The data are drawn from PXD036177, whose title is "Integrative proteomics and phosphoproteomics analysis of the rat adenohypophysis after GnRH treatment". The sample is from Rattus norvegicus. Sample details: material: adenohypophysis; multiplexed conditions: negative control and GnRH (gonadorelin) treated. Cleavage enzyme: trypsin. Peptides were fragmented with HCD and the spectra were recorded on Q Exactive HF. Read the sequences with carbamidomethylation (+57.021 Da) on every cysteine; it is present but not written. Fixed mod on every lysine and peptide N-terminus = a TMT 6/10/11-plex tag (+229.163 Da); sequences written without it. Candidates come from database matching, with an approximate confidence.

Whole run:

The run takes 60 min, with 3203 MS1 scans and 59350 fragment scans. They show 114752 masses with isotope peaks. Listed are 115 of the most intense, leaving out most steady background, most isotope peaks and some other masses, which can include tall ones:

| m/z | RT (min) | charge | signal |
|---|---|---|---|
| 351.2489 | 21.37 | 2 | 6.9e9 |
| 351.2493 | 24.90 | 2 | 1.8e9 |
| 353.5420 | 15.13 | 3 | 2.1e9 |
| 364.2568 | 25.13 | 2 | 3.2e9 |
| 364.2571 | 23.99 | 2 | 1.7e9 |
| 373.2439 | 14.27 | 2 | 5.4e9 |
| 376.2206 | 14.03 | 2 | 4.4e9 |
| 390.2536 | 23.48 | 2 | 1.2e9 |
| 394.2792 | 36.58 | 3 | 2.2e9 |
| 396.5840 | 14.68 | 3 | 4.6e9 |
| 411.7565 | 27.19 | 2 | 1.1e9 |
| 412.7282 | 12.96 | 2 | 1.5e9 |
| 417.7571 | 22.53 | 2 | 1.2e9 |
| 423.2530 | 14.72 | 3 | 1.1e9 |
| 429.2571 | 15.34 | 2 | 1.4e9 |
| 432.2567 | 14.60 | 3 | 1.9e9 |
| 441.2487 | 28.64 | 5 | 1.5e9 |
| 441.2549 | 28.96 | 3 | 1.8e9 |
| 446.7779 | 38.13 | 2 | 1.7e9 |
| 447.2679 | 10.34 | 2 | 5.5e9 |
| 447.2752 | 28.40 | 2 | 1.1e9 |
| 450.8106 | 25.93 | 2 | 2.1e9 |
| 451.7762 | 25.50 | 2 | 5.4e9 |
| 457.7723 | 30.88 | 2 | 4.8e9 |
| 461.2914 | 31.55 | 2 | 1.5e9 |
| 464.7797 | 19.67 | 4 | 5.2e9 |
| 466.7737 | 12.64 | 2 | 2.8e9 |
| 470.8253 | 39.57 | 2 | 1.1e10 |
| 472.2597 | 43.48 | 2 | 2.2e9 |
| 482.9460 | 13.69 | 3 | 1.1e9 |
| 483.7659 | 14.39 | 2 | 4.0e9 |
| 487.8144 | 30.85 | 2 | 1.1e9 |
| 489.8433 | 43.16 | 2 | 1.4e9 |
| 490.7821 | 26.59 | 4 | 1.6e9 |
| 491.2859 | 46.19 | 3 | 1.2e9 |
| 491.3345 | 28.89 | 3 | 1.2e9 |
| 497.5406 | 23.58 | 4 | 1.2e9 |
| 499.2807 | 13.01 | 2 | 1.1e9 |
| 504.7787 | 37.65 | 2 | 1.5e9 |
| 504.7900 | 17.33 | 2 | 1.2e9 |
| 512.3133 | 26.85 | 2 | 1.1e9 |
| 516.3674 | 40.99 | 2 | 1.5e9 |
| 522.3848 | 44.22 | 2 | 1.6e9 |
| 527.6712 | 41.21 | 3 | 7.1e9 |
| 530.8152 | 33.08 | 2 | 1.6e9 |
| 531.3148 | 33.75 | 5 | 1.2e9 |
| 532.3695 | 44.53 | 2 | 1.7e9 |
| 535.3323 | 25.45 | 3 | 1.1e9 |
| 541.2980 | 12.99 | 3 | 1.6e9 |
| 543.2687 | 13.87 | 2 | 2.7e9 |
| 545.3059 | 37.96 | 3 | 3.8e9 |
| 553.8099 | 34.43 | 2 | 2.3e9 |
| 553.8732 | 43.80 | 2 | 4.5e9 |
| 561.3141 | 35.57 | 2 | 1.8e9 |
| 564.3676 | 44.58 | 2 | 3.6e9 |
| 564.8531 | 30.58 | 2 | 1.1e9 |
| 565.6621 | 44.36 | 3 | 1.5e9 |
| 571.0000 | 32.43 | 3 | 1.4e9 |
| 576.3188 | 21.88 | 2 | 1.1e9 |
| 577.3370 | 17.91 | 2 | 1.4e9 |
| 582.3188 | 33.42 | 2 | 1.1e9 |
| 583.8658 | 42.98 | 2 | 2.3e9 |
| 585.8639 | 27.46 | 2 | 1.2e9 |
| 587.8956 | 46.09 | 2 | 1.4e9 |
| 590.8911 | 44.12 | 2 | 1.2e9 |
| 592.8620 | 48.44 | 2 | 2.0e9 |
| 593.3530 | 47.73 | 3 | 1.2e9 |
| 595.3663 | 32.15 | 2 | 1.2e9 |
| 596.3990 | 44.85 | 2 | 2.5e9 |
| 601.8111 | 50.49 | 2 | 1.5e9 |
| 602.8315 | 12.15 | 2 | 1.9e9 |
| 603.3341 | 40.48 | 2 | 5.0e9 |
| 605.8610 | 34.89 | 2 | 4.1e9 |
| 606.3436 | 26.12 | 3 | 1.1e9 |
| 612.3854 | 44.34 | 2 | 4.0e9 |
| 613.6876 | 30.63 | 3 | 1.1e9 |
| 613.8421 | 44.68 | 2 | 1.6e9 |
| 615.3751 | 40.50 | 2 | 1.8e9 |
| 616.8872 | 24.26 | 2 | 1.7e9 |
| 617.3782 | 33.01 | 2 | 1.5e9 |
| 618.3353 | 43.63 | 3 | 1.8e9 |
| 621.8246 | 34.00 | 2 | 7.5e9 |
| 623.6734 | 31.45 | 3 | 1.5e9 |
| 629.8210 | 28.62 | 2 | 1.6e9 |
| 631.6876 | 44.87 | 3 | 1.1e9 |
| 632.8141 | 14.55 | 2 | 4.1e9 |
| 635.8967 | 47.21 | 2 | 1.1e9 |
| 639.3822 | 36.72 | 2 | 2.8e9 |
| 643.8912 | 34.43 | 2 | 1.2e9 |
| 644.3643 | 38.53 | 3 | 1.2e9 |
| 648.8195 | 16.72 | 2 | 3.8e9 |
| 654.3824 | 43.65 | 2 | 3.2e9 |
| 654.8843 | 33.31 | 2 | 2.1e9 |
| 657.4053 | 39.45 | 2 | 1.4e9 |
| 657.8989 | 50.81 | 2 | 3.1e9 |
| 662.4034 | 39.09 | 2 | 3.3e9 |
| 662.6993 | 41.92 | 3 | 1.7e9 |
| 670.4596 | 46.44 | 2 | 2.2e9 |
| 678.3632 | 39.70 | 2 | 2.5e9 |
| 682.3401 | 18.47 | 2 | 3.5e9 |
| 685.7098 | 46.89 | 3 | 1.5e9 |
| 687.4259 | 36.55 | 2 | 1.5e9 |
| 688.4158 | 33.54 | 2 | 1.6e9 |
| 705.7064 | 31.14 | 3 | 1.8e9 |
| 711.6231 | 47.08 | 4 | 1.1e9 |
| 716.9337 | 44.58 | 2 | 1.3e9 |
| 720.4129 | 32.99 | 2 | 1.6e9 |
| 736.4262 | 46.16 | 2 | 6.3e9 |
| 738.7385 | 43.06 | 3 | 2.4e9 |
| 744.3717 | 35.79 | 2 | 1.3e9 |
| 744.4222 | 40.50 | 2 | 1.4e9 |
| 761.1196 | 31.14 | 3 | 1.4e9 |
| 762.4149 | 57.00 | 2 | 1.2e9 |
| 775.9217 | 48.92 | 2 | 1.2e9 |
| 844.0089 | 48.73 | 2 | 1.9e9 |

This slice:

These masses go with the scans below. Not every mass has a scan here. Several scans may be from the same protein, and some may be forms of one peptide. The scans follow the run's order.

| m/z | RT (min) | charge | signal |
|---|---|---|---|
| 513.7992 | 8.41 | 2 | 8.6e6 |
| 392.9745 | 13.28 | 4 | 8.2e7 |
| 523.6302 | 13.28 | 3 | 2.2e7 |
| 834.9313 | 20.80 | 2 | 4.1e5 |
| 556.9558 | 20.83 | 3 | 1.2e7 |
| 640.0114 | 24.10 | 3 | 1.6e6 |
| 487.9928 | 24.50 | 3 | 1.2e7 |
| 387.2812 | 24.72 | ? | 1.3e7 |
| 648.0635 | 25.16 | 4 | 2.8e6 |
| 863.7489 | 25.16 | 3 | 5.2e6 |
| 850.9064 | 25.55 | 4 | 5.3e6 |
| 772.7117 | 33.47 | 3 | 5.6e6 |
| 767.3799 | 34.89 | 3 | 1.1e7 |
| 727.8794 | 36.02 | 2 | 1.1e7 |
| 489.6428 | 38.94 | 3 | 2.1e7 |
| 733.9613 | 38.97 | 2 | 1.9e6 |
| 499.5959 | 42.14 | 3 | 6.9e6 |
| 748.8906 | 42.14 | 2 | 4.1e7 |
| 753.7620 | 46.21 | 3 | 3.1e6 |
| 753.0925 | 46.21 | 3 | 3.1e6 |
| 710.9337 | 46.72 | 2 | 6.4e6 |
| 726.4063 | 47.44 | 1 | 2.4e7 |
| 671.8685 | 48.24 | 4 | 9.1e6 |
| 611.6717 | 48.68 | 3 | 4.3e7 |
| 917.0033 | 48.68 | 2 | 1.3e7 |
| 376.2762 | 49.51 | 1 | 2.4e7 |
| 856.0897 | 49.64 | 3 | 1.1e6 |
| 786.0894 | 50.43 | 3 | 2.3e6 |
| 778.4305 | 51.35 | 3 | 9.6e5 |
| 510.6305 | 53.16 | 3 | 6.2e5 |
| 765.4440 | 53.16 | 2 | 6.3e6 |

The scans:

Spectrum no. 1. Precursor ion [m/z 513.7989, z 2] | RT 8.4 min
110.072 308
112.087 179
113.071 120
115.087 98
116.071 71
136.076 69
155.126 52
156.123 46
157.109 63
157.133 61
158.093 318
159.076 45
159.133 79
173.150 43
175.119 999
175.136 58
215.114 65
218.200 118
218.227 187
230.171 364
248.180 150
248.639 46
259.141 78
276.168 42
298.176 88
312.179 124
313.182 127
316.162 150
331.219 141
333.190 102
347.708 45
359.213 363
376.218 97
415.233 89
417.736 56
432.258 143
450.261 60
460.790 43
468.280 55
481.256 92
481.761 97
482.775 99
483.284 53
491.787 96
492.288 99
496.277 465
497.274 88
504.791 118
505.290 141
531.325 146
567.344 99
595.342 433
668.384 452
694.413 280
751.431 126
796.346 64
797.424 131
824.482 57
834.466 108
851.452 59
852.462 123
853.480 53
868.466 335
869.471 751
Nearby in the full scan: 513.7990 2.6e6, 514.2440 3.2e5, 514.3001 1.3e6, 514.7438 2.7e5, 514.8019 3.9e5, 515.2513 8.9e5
Proposed peptide: EHVVGTR (confidence 99%)
Peak annotations: 110.072: immonium H, 112.087: immonium R-NH3, 157.109: y1-H2O, 158.093: y1-NH3, 159.076: int(GT), 175.119: y1, 230.171: tag ion, 259.141: y2-NH3, 276.168: y2, 316.162: y3-NH3, 331.219: a1, 333.190: y3, 347.708: b4++, 359.213: b1, 376.218: b5++, 415.233: y4-NH3, 417.736: b6-H2O++, 432.258: y4, 468.280: a2, 496.277: b2, 504.791: prec-H2O++, 505.290: prec-NH3++, 531.325: y5, 567.344: a3, 595.342: b3, 668.384: y6, 694.413: b4, 751.431: b5, 834.466: b6-H2O

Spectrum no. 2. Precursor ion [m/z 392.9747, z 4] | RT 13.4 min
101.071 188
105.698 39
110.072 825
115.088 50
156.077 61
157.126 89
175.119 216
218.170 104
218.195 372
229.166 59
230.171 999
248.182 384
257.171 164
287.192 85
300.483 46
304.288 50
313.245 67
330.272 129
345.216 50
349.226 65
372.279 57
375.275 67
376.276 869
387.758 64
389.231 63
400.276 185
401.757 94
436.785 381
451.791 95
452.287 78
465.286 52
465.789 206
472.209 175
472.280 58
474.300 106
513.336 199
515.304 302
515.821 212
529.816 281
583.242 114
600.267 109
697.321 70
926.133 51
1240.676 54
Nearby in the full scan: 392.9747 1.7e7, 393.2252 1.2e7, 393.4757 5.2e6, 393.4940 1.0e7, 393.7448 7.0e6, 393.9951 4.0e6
Proposed peptide: GIDKPQCHR (confidence 99%)
Peak annotations: 101.071: immonium Q, 110.072: immonium H, 175.119: y1, 230.171: tag ion, 287.192: b1, 372.279: a2, 400.276: b2, 436.785: b4++, 472.209: y3, 515.304: b3, 583.242: y4-NH3, 600.267: y4, 697.321: y5, 1240.676: b7-NH3

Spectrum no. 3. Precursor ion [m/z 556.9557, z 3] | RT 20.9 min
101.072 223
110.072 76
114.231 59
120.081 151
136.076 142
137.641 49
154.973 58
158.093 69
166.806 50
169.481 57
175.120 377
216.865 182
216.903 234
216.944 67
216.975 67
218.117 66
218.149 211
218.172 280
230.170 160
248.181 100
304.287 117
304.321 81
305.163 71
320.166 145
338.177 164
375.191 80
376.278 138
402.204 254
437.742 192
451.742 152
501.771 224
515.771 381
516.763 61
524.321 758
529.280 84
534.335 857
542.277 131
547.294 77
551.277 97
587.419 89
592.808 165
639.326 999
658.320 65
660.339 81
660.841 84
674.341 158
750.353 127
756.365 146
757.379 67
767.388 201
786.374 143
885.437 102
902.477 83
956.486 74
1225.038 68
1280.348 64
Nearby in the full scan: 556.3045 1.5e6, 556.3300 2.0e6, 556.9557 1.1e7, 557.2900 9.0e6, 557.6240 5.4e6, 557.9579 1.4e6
Proposed peptide: RCEQVQPGYFR (confidence 99%)
Peak annotations: 101.072: immonium Q, 120.081: immonium F, 136.076: immonium Y, 158.093: y1-NH3, 175.120: y1, 230.170: tag ion, 305.163: y2-NH3, 320.166: y5++, 338.177: b3++, 375.191: y9+++, 402.204: b4++, 451.742: b5++, 515.771: b6++, 529.280: b2-NH3, 542.277: y4, 551.277: prec-NH3+++, 592.808: b8++, 639.326: y5, 658.320: b3-NH3, 674.341: b9++, 750.353: y6-NH3, 767.388: y6, 786.374: b4-NH3, 902.477: b5

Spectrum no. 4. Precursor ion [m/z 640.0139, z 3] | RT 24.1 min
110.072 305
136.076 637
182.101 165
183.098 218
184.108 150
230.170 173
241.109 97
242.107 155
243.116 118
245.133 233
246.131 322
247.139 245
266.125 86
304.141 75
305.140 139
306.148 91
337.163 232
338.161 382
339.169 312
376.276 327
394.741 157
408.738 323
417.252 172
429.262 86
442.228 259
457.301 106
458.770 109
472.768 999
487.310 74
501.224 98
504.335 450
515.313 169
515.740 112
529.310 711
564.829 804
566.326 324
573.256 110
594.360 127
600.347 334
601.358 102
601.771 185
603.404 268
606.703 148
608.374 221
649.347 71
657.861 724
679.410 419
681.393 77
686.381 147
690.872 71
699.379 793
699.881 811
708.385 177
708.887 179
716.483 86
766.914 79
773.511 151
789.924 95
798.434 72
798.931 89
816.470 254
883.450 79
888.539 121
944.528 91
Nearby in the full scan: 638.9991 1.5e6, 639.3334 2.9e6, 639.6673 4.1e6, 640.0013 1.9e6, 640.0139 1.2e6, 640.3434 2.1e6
Proposed peptide: NLHSSDM[Oxidation]N[Deamidated]GLVQK (confidence 90%)
Peak annotations: 110.072: immonium H, 230.170: tag ion, 376.276: y1, 442.228: b6++, 457.301: b2, 487.310: y2-NH3, 504.335: y2, 515.740: b7++, 573.256: b8++, 594.360: b3, 601.771: b9++, 603.404: y3, 681.393: b4, 716.483: y4, 773.511: y5, 883.450: b6, 888.539: y6

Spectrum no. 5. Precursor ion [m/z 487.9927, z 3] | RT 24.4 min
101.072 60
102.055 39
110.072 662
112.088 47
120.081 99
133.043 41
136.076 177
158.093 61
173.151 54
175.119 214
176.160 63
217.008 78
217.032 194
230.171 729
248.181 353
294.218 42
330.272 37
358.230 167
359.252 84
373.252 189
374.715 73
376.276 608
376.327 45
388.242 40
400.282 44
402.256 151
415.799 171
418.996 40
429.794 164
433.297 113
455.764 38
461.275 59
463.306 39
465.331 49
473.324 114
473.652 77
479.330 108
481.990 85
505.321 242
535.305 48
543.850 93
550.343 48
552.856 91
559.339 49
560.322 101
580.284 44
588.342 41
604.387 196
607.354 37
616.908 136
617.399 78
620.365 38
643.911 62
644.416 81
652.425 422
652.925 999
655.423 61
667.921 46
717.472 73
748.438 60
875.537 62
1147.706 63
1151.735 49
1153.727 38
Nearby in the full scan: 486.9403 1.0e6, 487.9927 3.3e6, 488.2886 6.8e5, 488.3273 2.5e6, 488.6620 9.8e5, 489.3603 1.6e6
Proposed peptide: KGTLVEK (confidence 98%)
Peak annotations: 102.055: immonium E, 230.171: tag ion, 294.218: b1++, 359.252: y1-NH3, 373.252: b3++, 376.276: y1, 429.794: b4++, 479.330: b5++, 481.990: prec-H2O+++, 505.321: y2, 543.850: b6++, 604.387: y3, 717.472: y4, 875.537: y6

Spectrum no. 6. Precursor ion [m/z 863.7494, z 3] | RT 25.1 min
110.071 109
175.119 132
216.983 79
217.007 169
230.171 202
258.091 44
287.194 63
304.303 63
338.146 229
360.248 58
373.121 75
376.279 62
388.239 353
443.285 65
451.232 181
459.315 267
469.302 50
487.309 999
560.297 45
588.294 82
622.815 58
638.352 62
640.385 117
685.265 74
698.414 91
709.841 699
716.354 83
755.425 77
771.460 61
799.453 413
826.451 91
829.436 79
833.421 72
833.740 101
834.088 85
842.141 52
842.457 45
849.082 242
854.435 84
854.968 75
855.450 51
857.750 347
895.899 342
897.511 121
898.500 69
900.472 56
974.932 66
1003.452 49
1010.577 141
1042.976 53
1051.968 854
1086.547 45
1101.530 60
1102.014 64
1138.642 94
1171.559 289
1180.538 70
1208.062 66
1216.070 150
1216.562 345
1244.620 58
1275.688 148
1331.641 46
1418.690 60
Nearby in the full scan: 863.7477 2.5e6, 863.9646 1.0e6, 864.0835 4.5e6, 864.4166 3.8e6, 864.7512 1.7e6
Proposed peptide: GTVPGGTPCDSSSGTCFCKR (confidence 99%)
Peak annotations: 175.119: y1, 230.171: tag ion, 258.091: int(PC), 287.194: b1, 360.248: a2, 373.121: int(PCD), 388.239: b2, 459.315: a3, 469.302: b3-H2O, 487.309: b3, 622.815: y8++, 698.414: b6, 709.841: y10++, 771.460: a7, 799.453: b7, 857.750: prec-H2O+++, 895.899: y13++, 974.932: y15++, 1003.452: y16++, 1042.976: y17-H2O++, 1051.968: y17++, 1171.559: b10, 1208.062: b19++, 1244.620: y8, 1331.641: y9, 1418.690: y10

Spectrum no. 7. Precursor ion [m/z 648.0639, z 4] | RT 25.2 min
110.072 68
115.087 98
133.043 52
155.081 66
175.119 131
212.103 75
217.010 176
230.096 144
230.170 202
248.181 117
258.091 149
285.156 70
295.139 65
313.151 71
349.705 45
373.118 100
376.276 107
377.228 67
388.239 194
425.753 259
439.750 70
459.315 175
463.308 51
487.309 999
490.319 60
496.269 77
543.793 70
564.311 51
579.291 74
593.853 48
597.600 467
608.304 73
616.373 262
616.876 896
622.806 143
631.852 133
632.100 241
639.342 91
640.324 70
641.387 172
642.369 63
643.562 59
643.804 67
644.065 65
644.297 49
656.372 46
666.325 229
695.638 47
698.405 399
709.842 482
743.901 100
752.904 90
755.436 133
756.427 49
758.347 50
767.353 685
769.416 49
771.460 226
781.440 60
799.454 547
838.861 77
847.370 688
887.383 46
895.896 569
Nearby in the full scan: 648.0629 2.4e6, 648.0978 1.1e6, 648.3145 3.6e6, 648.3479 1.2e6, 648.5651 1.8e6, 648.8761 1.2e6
Same neutral mass as scan 6, in a different charge state and at about the same time. Recurring here: scan 6's b2, b3, b6, b7, y1, y8++, y10++ and y13++.
Proposed peptide: GTVPGGTPCDSSSGTCFCKR (confidence 99%)
Peak annotations: 133.043: immonium C(cam), 155.081: int(PG), 175.119: y1, 212.103: int(PGG), 230.096: int(PC-CO), 230.170: tag ion, 258.091: int(PC), 313.151: int(PGGT), 373.118: int(PCD), 388.239: b2, 459.315: a3, 487.309: b3, 579.291: y7++, 597.600: y13+++, 622.806: y8++, 641.387: b5, 643.562: prec-H2O++++, 643.804: prec-NH3++++, 666.325: y9++, 698.405: b6, 709.842: y10++, 758.347: y11-H2O++, 767.353: y11++, 771.460: a7, 781.440: b7-H2O, 799.454: b7, 838.861: y12-NH3++, 847.370: y12++, 887.383: y13-NH3++, 895.896: y13++

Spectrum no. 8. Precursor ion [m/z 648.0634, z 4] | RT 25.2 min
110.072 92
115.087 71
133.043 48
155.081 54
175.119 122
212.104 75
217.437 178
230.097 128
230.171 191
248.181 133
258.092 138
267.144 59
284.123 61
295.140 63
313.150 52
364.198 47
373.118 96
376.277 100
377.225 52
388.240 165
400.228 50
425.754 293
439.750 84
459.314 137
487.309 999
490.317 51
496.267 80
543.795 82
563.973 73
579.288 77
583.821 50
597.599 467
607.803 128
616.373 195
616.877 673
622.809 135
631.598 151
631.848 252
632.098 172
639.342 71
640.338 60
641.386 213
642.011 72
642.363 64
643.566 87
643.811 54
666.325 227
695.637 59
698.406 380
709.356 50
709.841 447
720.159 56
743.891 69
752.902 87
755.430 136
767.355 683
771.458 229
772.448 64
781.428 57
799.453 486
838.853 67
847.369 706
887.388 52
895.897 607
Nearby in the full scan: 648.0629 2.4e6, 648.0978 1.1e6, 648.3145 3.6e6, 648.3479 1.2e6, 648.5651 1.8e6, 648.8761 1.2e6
Same neutral mass as scan 6, in a different charge state and at about the same time. Shared peaks include that scan's b2, b3, b6, b7, y1, y8++, y10++ and y13++.
Proposed peptide: GTVPGGTPCDSSSGTCFCKR (confidence 99%)
Peak annotations: 133.043: immonium C(cam), 155.081: int(PG), 175.119: y1, 212.104: int(PGG), 230.097: int(PC-CO), 230.171: tag ion, 258.092: int(PC), 313.150: int(PGGT), 373.118: int(PCD), 388.240: b2, 459.314: a3, 487.309: b3, 579.288: y7++, 597.599: y13+++, 622.809: y8++, 641.386: b5, 643.566: prec-H2O++++, 643.811: prec-NH3++++, 666.325: y9++, 698.406: b6, 709.841: y10++, 767.355: y11++, 771.458: a7, 799.453: b7, 838.853: y12-NH3++, 847.369: y12++, 887.388: y13-NH3++, 895.897: y13++

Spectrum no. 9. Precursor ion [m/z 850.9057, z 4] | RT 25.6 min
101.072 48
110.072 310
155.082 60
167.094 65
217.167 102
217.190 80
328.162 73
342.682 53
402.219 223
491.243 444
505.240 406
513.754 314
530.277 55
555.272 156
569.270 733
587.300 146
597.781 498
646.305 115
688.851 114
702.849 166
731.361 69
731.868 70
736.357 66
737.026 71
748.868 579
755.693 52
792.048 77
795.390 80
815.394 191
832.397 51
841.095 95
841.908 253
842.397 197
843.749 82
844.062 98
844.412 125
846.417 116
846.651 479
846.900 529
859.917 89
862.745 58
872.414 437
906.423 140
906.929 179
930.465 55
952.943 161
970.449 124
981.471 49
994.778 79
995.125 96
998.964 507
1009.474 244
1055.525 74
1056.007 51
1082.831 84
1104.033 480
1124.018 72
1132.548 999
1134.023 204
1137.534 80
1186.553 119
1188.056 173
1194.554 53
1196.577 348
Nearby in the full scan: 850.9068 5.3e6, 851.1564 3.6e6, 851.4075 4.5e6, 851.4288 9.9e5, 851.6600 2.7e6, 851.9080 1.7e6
Proposed peptide: GDQGPMGHQGPIGQEGEPGRP[Oxidation]GSP[Oxidation]GLP[Oxidation]GMP[Oxidation]GR (confidence 10%); GDQGPMGHQGPIGQEGEPGRPGSP[Oxidation]GLP[Oxidation]GM[Oxidation]P[Oxidation]GR (confidence 10%); GDQGPMGHQGPIGQEGEPGRP[Oxidation]GSPGLP[Oxidation]GM[Oxidation]P[Oxidation]GR (confidence 10%)
The peaks do not settle the modification site.
Peak annotations (best match): 101.072: immonium Q, 110.072: immonium H, 155.082: int(GP), 328.162: y3-NH3, 402.219: b2, 505.240: b8++, 530.277: b3, 569.270: b9++, 587.300: b4, 597.781: b10++, 646.305: y6, 702.849: b12++, 731.361: b13++, 731.868: b13++ 13C, 736.357: y22+++, 748.868: y15++, 795.390: b14++, 815.394: b6, 841.908: y17++, 846.651: prec-NH3++++, 846.900: prec-NH3++++ 13C, 859.917: b15++, 862.745: y26+++, 872.414: b7, 906.423: y18++, 906.929: y18++ 13C, 952.943: b17++, 970.449: y19++, 998.964: y20++, 1009.474: b8, 1104.033: y22++, 1132.548: y23++, 1137.534: b9, 1186.553: y12, 1188.056: y24-NH3++, 1194.554: b10, 1196.577: y24++

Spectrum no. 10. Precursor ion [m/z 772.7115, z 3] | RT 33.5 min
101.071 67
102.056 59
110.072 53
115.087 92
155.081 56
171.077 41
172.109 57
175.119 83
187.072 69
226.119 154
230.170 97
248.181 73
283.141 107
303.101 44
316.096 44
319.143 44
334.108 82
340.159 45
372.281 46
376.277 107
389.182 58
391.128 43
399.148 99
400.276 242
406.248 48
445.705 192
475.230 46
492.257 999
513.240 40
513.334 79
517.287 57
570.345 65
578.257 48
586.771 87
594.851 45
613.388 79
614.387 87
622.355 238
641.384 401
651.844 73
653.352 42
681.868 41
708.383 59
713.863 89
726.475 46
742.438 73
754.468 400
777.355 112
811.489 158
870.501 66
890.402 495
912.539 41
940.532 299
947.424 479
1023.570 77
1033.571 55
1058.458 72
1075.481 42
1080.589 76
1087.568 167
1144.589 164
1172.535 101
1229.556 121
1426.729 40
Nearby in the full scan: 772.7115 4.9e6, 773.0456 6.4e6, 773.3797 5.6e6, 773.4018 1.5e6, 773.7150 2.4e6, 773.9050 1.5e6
Proposed peptide: GLP[Oxidation]GALGEM[Oxidation]GPQGP[Oxidation]P[Oxidation]GDP[Oxidation]GFR (confidence 75%)
Peak annotations: 101.071: immonium Q, 102.056: immonium E, 155.081: int(GP), 171.077: int(P[Oxidation]G), 175.119: y1, 187.072: int(GE), 226.119: int(PQ), 230.170: tag ion, 283.141: int(GPQ), 316.096: int(GEM[Oxidation]-H2O), 334.108: int(GEM[Oxidation]), 372.281: a2, 389.182: y7++, 391.128: int(GEM[Oxidation]G), 400.276: b2, 445.705: y8++, 475.230: y4-NH3, 492.257: y4, 570.345: b4, 578.257: y11-NH3++, 586.771: y11++, 613.388: a5, 641.384: b5, 726.475: a6, 754.468: b6, 777.355: y7, 811.489: b7, 890.402: y8, 912.539: a8, 940.532: b8, 947.424: y9, 1023.570: b9-CH4SO, 1058.458: y10-NH3, 1075.481: y10, 1080.589: b10-CH4SO, 1087.568: b9, 1144.589: b10, 1172.535: y11, 1229.556: y12, 1426.729: b13

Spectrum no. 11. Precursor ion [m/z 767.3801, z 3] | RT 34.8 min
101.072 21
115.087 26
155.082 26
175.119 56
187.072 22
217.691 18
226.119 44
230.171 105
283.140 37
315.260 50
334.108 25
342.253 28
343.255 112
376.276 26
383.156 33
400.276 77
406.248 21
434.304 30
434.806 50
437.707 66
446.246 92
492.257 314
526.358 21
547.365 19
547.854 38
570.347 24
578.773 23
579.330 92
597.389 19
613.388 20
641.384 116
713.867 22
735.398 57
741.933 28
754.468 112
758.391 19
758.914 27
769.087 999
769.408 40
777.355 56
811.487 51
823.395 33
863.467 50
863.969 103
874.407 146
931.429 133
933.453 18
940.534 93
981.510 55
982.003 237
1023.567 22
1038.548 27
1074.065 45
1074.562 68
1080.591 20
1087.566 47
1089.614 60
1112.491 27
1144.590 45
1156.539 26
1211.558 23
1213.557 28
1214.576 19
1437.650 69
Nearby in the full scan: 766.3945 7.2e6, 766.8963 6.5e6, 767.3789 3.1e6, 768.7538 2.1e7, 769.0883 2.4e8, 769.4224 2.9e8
Proposed peptide: GLP[Oxidation]GALGEM[Oxidation]GPQGPP[Oxidation]GDP[Oxidation]GFR (confidence 70%)
Peak annotations: 101.072: immonium Q, 175.119: y1, 230.171: tag ion, 283.140: int(GPQ), 334.108: int(GEM[Oxidation]), 383.156: int(PP[Oxidation]GD), 400.276: b2, 437.707: y8++, 492.257: y4, 570.347: b4, 578.773: y11++, 613.388: a5, 641.384: b5, 754.468: b6, 777.355: y7, 811.487: b7, 874.407: y8, 931.429: y9, 940.534: b8, 1023.567: b9-CH4SO, 1080.591: b10-CH4SO, 1087.566: b9, 1144.590: b10, 1156.539: y11, 1213.557: y12

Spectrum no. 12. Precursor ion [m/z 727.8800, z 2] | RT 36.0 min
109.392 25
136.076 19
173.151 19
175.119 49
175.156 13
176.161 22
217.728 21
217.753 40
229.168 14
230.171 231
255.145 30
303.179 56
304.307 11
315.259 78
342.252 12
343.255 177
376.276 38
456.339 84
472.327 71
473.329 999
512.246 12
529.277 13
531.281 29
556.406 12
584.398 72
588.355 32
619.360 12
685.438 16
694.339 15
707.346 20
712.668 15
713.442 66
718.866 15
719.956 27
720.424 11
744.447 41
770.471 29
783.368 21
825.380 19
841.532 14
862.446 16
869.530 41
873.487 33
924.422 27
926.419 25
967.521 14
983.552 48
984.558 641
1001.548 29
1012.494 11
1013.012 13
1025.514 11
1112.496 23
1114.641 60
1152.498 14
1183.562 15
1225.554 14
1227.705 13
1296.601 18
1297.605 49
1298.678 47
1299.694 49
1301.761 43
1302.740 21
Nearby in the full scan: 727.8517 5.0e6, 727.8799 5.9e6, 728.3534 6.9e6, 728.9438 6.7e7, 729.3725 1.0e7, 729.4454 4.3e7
Proposed peptide: LFEENYASPR (confidence 85%)
Peak annotations: 136.076: immonium Y, 175.119: y1, 230.171: tag ion, 255.145: y2-NH3, 315.259: a1, 343.255: b1, 619.360: b3, 707.346: y6, 718.866: prec-H2O++, 862.446: b5, 1025.514: b6, 1112.496: y9, 1183.562: b8

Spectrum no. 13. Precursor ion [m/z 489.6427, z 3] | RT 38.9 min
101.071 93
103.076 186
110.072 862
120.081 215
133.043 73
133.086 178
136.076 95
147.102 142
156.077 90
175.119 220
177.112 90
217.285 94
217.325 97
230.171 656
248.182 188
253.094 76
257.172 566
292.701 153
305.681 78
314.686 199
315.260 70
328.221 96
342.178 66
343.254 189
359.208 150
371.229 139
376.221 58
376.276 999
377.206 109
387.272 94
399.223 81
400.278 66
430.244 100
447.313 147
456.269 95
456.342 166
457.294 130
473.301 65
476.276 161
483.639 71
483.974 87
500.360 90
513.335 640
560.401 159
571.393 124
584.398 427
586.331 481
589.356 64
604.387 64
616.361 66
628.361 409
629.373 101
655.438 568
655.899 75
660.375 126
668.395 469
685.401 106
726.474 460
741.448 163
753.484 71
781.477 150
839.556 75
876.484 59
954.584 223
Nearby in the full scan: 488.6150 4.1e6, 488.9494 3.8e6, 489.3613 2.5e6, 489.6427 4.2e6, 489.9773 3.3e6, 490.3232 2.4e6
Proposed peptide: ILQAALDHK (confidence 99%)
Peak annotations: 101.071: immonium Q, 110.072: immonium H, 230.171: tag ion, 253.094: int(DH), 257.172: y2++, 305.681: y3-H2O++, 314.686: y3++, 315.260: a1, 343.254: b1, 371.229: y4++, 376.276: y1, 456.342: b2, 483.639: prec-H2O+++, 483.974: prec-H2O+++ 13C, 513.335: y2, 584.398: b3, 628.361: y3, 655.438: b4, 726.474: b5, 741.448: y4, 839.556: b6, 954.584: b7
Another precursor seems to contribute: GLGPNLVGVAPSR (3+, m/z 489.30): 175.119: y1, 400.278: b2, 430.244: y4, 586.331: y6, 668.395: b5, 685.401: y7, 781.477: b6

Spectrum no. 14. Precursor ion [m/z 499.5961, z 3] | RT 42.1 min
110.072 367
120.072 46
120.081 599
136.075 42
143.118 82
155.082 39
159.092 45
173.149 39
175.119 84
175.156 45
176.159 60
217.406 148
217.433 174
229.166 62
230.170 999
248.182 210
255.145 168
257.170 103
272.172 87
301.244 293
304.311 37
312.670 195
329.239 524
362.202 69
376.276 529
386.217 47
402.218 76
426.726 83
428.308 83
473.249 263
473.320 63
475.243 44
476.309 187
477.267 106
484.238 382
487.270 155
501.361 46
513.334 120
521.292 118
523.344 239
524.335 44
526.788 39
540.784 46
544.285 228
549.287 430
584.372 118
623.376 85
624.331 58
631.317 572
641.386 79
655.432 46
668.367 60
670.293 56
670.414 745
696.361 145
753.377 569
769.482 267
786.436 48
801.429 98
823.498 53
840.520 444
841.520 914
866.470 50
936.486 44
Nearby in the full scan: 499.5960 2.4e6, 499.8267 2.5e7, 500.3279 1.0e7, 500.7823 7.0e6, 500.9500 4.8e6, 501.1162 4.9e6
Proposed peptide: DGFFGLSASNPR (confidence 99%)
Peak annotations: 120.081: immonium F, 175.119: y1, 230.170: tag ion, 255.145: y2-NH3, 272.172: y2, 386.217: y3, 402.218: b2, 473.249: y4, 521.292: a3, 544.285: y5, 549.287: b3, 631.317: y6, 668.367: a4, 696.361: b4, 753.377: b5, 801.429: y8, 866.470: b6

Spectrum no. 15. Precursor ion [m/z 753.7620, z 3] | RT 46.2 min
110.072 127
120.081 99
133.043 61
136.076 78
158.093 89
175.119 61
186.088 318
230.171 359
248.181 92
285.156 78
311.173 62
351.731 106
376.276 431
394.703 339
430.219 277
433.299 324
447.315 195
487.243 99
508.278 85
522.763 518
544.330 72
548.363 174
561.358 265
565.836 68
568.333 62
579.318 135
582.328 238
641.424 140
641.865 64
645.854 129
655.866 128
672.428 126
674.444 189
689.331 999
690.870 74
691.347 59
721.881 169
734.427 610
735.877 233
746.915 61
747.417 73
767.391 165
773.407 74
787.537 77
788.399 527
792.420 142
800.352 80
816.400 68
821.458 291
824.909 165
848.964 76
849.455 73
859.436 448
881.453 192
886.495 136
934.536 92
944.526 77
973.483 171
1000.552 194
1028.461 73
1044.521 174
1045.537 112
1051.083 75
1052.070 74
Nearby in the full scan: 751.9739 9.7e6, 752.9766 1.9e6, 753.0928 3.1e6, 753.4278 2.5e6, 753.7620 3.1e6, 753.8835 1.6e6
Proposed peptide: KDGQFEFCLLQGK at M+2 (confidence 99%)
Peak annotations: 120.081: immonium F, 133.043: immonium C(cam), 230.171: tag ion, 351.731: b2++, 376.276: y1, 433.299: y2, 544.330: y3-NH3, 561.358: y3, 582.328: b6++, 655.866: b7++, 674.444: y4, 735.877: b8++, 747.417: prec-NH3+++, 787.537: y5, 792.420: b9++, 848.964: b10++

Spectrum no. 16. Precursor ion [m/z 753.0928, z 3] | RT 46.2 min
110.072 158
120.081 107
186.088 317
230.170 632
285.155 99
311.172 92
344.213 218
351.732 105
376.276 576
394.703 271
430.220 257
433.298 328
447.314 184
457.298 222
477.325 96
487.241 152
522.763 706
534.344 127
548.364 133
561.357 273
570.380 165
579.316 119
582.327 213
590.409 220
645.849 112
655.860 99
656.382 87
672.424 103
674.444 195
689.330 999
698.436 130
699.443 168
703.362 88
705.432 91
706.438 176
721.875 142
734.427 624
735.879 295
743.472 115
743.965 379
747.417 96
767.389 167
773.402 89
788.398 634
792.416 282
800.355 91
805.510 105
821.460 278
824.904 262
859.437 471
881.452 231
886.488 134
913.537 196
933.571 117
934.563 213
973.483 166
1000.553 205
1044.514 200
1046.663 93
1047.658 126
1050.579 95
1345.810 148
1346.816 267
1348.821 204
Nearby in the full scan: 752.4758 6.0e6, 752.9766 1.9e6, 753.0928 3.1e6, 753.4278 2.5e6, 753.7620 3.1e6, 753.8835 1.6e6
Proposed peptide: KDGQFEFCLLQGK (confidence 99%)
Peak annotations: 120.081: immonium F, 230.170: tag ion, 351.732: b2++, 376.276: y1, 433.298: y2, 561.357: y3, 582.327: b6++, 655.860: b7++, 674.444: y4, 735.879: b8++, 747.417: prec-NH3+++, 792.416: b9++

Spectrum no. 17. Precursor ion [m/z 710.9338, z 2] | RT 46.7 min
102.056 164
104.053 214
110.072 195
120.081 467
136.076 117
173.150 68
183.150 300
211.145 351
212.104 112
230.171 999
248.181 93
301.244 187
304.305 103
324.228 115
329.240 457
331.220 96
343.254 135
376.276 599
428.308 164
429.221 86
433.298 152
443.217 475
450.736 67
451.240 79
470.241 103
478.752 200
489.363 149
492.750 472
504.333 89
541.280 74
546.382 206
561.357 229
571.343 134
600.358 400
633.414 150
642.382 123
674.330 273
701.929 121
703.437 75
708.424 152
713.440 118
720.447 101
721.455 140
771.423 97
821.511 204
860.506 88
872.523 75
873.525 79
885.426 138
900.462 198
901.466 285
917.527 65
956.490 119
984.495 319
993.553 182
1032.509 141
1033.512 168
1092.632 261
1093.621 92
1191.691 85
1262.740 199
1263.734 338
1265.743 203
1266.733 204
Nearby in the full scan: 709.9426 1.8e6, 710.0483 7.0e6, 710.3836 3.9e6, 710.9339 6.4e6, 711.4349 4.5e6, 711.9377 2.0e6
Proposed peptide: VVGDLFGAGK (confidence 99%)
Peak annotations: 120.081: immonium F, 230.171: tag ion, 301.244: a1, 329.240: b1, 376.276: y1, 428.308: b2, 433.298: y2, 504.333: y3, 561.357: y4, 600.358: b4, 701.929: prec-H2O++, 708.424: y5, 713.440: b5, 821.511: y6, 860.506: b6, 917.527: b7, 993.553: y8, 1092.632: y9
Another precursor seems to contribute: NVQAEEMVEFSSGLK (3+, m/z 709.38): 489.363: y2, 546.382: y3, 571.343: b3, 633.414: y4, 642.382: b4, 720.447: y5, 771.423: b5, 900.462: b6

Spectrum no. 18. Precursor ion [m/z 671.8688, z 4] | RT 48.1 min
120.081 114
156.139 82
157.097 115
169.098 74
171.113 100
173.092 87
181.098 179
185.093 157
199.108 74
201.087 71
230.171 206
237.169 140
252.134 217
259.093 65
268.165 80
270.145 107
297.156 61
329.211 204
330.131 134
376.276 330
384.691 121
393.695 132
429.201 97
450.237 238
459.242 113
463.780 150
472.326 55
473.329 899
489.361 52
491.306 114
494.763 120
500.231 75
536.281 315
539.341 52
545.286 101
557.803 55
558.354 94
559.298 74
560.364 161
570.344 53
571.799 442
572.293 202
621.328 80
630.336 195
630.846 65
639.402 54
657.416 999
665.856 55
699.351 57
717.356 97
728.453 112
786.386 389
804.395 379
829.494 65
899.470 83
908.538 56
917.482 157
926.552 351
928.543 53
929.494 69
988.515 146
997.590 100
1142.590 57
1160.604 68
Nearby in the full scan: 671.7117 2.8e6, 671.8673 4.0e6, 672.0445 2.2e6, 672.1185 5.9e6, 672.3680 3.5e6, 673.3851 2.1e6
Proposed peptide: AEEASSLATAVAEEVAPTAPSPK (confidence 99%)
Peak annotations: 157.097: int(PS-CO), 169.098: int(AP), 171.113: int(AV), 173.092: int(AT), 181.098: int(PT-H2O), 185.093: int(PS), 199.108: int(PT), 201.087: int(EA), 230.171: tag ion, 237.169: y2++, 252.134: int(APT-H2O), 259.093: int(EE), 268.165: int(VAP), 270.145: int(APT), 329.211: y4++, 330.131: int(EEA), 376.276: y1, 429.201: int(VAEE), 463.780: y7++, 473.329: y2, 559.298: b3, 560.364: y3, 630.336: b4, 639.402: y4-H2O, 657.416: y4, 699.351: b5-H2O, 717.356: b5, 728.453: y5, 786.386: b6-H2O, 804.395: b6, 829.494: y6, 899.470: b7-H2O, 908.538: y7-H2O, 917.482: b7, 926.552: y7, 988.515: b8, 997.590: y8, 1142.590: b10-H2O, 1160.604: b10

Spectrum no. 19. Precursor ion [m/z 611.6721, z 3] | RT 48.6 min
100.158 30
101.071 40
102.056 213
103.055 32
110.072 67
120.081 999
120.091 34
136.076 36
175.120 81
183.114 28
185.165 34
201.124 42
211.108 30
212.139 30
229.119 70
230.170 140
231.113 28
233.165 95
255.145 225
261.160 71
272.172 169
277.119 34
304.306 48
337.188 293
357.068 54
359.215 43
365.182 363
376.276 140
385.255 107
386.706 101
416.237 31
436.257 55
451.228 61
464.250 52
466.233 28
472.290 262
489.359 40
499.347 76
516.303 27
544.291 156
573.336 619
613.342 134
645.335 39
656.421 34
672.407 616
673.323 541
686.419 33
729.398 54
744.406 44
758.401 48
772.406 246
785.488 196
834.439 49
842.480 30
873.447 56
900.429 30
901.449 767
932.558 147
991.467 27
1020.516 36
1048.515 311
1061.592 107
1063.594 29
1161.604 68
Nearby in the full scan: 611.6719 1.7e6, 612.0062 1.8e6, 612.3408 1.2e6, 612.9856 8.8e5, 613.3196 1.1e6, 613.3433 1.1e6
Proposed peptide: EGQEVEFLVTSLPR (confidence 99%)
Peak annotations: 101.071: immonium Q, 102.056: immonium E, 120.081: immonium F, 175.120: y1, 183.114: int(VT-H2O), 201.124: int(VT), 211.108: int(EV-H2O), 229.119: int(EV), 230.170: tag ion, 233.165: int(FL-CO), 255.145: y2-NH3, 261.160: int(FL), 272.172: y2, 277.119: int(EF), 359.215: b1, 385.255: y3, 416.237: b2, 472.290: y4, 516.303: a3, 544.291: b3, 573.336: y5, 672.407: y6, 729.398: y13-NH3++, 744.406: a5, 772.406: b5, 785.488: y7, 901.449: b6, 932.558: y8, 1020.516: a7, 1048.515: b7, 1061.592: y9, 1161.604: b8

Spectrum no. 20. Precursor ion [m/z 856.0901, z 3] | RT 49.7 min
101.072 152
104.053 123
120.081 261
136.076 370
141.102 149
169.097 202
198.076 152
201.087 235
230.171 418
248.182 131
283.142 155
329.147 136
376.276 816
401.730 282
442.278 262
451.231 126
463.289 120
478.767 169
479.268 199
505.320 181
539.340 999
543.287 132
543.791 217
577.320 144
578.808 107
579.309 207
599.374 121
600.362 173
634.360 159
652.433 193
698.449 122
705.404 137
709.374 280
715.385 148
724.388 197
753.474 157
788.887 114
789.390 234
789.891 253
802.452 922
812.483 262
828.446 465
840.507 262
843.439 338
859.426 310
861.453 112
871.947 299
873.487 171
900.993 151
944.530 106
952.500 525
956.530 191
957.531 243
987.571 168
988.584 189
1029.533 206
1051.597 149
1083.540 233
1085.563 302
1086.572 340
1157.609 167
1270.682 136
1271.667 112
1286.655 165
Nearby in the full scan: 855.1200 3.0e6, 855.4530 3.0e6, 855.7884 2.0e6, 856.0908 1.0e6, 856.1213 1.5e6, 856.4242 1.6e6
Proposed peptide: EFAFLDMPDGGQGISSQDGPLR (confidence 90%)
Peak annotations: 101.072: immonium Q, 104.053: immonium M, 120.081: immonium F, 230.171: tag ion, 442.278: y4, 577.320: b3, 724.388: b4, 859.426: y8, 952.500: b6, 1029.533: y10, 1083.540: b7
Another precursor seems to contribute: ELQDQLEAEQYFSTLYK (3+, m/z 855.12): 376.276: y1, 539.340: y2, 715.385: b4, 753.474: y4, 840.507: y5, 843.439: b5, 956.530: b6, 987.571: y6, 1085.563: b7

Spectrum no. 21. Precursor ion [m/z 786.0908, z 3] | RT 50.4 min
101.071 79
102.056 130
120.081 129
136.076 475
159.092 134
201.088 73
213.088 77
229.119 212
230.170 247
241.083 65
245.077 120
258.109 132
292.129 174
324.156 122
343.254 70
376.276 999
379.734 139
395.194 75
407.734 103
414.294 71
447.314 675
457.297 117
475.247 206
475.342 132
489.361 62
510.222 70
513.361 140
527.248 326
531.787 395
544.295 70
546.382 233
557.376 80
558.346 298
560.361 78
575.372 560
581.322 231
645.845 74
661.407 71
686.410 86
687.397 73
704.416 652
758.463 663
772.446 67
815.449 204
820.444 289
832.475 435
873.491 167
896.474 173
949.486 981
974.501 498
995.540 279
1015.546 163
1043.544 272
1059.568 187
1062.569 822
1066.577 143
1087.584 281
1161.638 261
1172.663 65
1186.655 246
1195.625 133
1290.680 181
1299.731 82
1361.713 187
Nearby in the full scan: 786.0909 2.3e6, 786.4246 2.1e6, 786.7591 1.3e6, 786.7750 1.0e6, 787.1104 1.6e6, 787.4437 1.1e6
Proposed peptide: NITFDELVEAYQEQAK (confidence 98%)
Peak annotations: 101.071: immonium Q, 102.056: immonium E, 120.081: immonium F, 136.076: immonium Y, 201.088: int(EA), 229.119: int(VE), 230.170: tag ion, 245.077: int(DE), 258.109: int(QE), 292.129: int(YQ), 376.276: y1, 407.734: y5-H2O++, 447.314: y2, 457.297: b2, 558.346: b3, 575.372: y3, 686.410: y4-H2O, 704.416: y4, 815.449: y5-NH3, 820.444: b5, 832.475: y5, 949.486: b6, 995.540: y6, 1062.569: b7, 1066.577: y7, 1161.638: b8, 1195.625: y8, 1290.680: b9, 1361.713: b10
Another precursor seems to contribute: IAVGSDSDLVIWDPDAVK (3+, m/z 786.78): 414.294: b2, 475.342: y2, 513.361: b3, 546.382: y3, 661.407: y4, 758.463: y5, 772.446: b6, 873.491: y6, 974.501: b8, 1059.568: y7, 1087.584: b9, 1186.655: b10, 1299.731: b11

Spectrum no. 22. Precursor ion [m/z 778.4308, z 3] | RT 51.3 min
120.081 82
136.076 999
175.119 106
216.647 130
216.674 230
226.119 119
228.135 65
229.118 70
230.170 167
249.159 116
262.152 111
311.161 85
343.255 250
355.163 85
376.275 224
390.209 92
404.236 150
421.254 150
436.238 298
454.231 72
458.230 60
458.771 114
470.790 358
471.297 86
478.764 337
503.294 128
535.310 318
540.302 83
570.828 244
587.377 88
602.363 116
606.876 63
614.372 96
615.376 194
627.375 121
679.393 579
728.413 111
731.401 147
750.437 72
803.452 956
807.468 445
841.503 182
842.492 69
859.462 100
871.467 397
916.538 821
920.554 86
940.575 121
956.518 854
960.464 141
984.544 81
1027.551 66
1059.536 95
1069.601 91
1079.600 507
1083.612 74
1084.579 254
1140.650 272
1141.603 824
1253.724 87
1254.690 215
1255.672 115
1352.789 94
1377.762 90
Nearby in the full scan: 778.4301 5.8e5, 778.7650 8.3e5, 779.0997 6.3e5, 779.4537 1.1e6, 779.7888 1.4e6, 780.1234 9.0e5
Proposed peptide: IPFTDIYIGGAPQEVLQSR (confidence 99%)
Peak annotations: 120.081: immonium F, 136.076: immonium Y, 175.119: y1, 226.119: int(PQ), 228.135: int(IGG), 229.118: int(DI), 230.170: tag ion, 262.152: y2, 343.255: b1, 355.163: int(PQE), 390.209: y3, 454.231: int(PQEV), 478.764: y8++, 503.294: y4, 587.377: b3, 602.363: y5, 731.401: y6, 803.452: b5, 859.462: y7, 916.538: b6, 956.518: y8, 1027.551: y9, 1079.600: b7, 1084.579: y10, 1141.603: y11, 1254.690: y12, 1377.762: b11

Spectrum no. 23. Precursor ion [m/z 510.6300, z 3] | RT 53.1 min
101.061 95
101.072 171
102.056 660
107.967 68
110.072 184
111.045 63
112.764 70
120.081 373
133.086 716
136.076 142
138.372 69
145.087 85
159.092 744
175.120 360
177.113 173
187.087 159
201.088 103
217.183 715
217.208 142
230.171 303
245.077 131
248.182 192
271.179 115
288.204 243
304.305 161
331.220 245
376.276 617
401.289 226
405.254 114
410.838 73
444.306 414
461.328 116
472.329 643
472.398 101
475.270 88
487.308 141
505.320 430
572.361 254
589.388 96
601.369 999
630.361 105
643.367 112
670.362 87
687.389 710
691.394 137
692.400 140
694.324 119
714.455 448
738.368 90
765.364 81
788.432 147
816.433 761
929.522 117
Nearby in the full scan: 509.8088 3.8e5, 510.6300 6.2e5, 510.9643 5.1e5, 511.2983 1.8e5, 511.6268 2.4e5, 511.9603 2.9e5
Proposed peptide: TLQDEIEAILR (confidence 99%)
Peak annotations: 101.072: immonium Q, 102.056: immonium E, 175.120: y1, 201.088: int(EA), 230.171: tag ion, 245.077: int(DE), 271.179: y2-NH3, 288.204: y2, 331.220: b1, 401.289: y3, 444.306: b2, 472.329: y4, 572.361: b3, 601.369: y5, 670.362: b4-NH3, 687.389: b4, 714.455: y6, 816.433: b5, 929.522: b6

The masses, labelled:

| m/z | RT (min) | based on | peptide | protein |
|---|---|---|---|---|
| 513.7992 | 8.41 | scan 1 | EHVVGTR | Lamb2 |
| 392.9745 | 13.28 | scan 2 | GIDKPQCHR | Lamb2 |
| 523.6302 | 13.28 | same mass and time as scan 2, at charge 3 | GIDKPQCHR | Lamb2 |
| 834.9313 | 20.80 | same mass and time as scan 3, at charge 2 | RCEQVQPGYFR | Lamb2 |
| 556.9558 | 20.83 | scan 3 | RCEQVQPGYFR | Lamb2 |
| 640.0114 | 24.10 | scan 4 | NLHSSDM[Oxidation]N[Deamidated]GLVQK | Lama4 |
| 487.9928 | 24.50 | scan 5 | KGTLVEK | Lama4 |
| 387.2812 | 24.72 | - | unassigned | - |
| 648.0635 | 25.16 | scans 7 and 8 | GTVPGGTPCDSSSGTCFCKR | Lamb2 |
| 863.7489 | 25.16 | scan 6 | GTVPGGTPCDSSSGTCFCKR | Lamb2 |
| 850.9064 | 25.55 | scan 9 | GDQGPMGHQGPIGQEGEPGRP[Oxidation]GSP[Oxidation]GLP[Oxidation]GMP[Oxidation]GR (only a guess) | Col4a2, if the peptide is right |
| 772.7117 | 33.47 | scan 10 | GLP[Oxidation]GALGEM[Oxidation]GPQGP[Oxidation]P[Oxidation]GDP[Oxidation]GFR (uncertain) | Col4a2, if the peptide is right |
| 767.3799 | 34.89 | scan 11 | GLP[Oxidation]GALGEM[Oxidation]GPQGPP[Oxidation]GDP[Oxidation]GFR (uncertain) | Col4a2, if the peptide is right |
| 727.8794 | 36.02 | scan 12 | LFEENYASPR | Mtr |
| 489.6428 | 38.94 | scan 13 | ILQAALDHK | Mtr |
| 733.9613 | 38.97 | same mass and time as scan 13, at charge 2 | ILQAALDHK | Mtr |
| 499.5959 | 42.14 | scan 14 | DGFFGLSASNPR | Lamb2 |
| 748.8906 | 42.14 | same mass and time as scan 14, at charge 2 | DGFFGLSASNPR | Lamb2 |
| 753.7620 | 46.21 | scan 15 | KDGQFEFCLLQGK at M+2 | Gsdme |
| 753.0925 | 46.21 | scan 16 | KDGQFEFCLLQGK | Gsdme |
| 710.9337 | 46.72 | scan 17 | VVGDLFGAGK | Mtr |
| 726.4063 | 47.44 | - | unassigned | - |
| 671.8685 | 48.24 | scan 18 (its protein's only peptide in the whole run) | AEEASSLATAVAEEVAPTAPSPK | Armcx2 (rests on one peptide) |
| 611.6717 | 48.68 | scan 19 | EGQEVEFLVTSLPR | Lamb2 |
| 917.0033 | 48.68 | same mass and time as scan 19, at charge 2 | EGQEVEFLVTSLPR | Lamb2 |
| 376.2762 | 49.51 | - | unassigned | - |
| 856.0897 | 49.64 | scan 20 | EFAFLDMPDGGQGISSQDGPLR | Gsdme |
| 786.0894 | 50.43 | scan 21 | NITFDELVEAYQEQAK | Mtr |
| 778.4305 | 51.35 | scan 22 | IPFTDIYIGGAPQEVLQSR | Lama4 |
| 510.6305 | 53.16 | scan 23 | TLQDEIEAILR | Mtr |
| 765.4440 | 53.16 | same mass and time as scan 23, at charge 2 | TLQDEIEAILR | Mtr |

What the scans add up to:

- Scans 1, 2, 3, 6, 7, 8, 14 and 19: 6 peptides of Laminin subunit beta-2 (Lamb2, P15800). These scans cover residues 445-451, 457-468, 479-498, 554-564, 607-620 and 1152-1160 of its 1801 residues.
- Scans 4, 5 and 22: 3 peptides of Laminin subunit alpha-4 (Lama4, F1LTF8). These scans cover residues 359-365, 600-612 and 1163-1181 of its 1817 residues.
- Scans 12, 13, 17, 21 and 23: 5 peptides of Methionine synthase (Mtr, Q9Z2Q4). These scans cover residues 4-14, 153-168, 199-208, 706-715 and 803-811 of its 1253 residues.
- Scans 15, 16 and 20: 2 peptides of Gasdermin E (Gsdme, F1MAG0). These scans cover residues 228-240 and 262-283 of its 513 residues.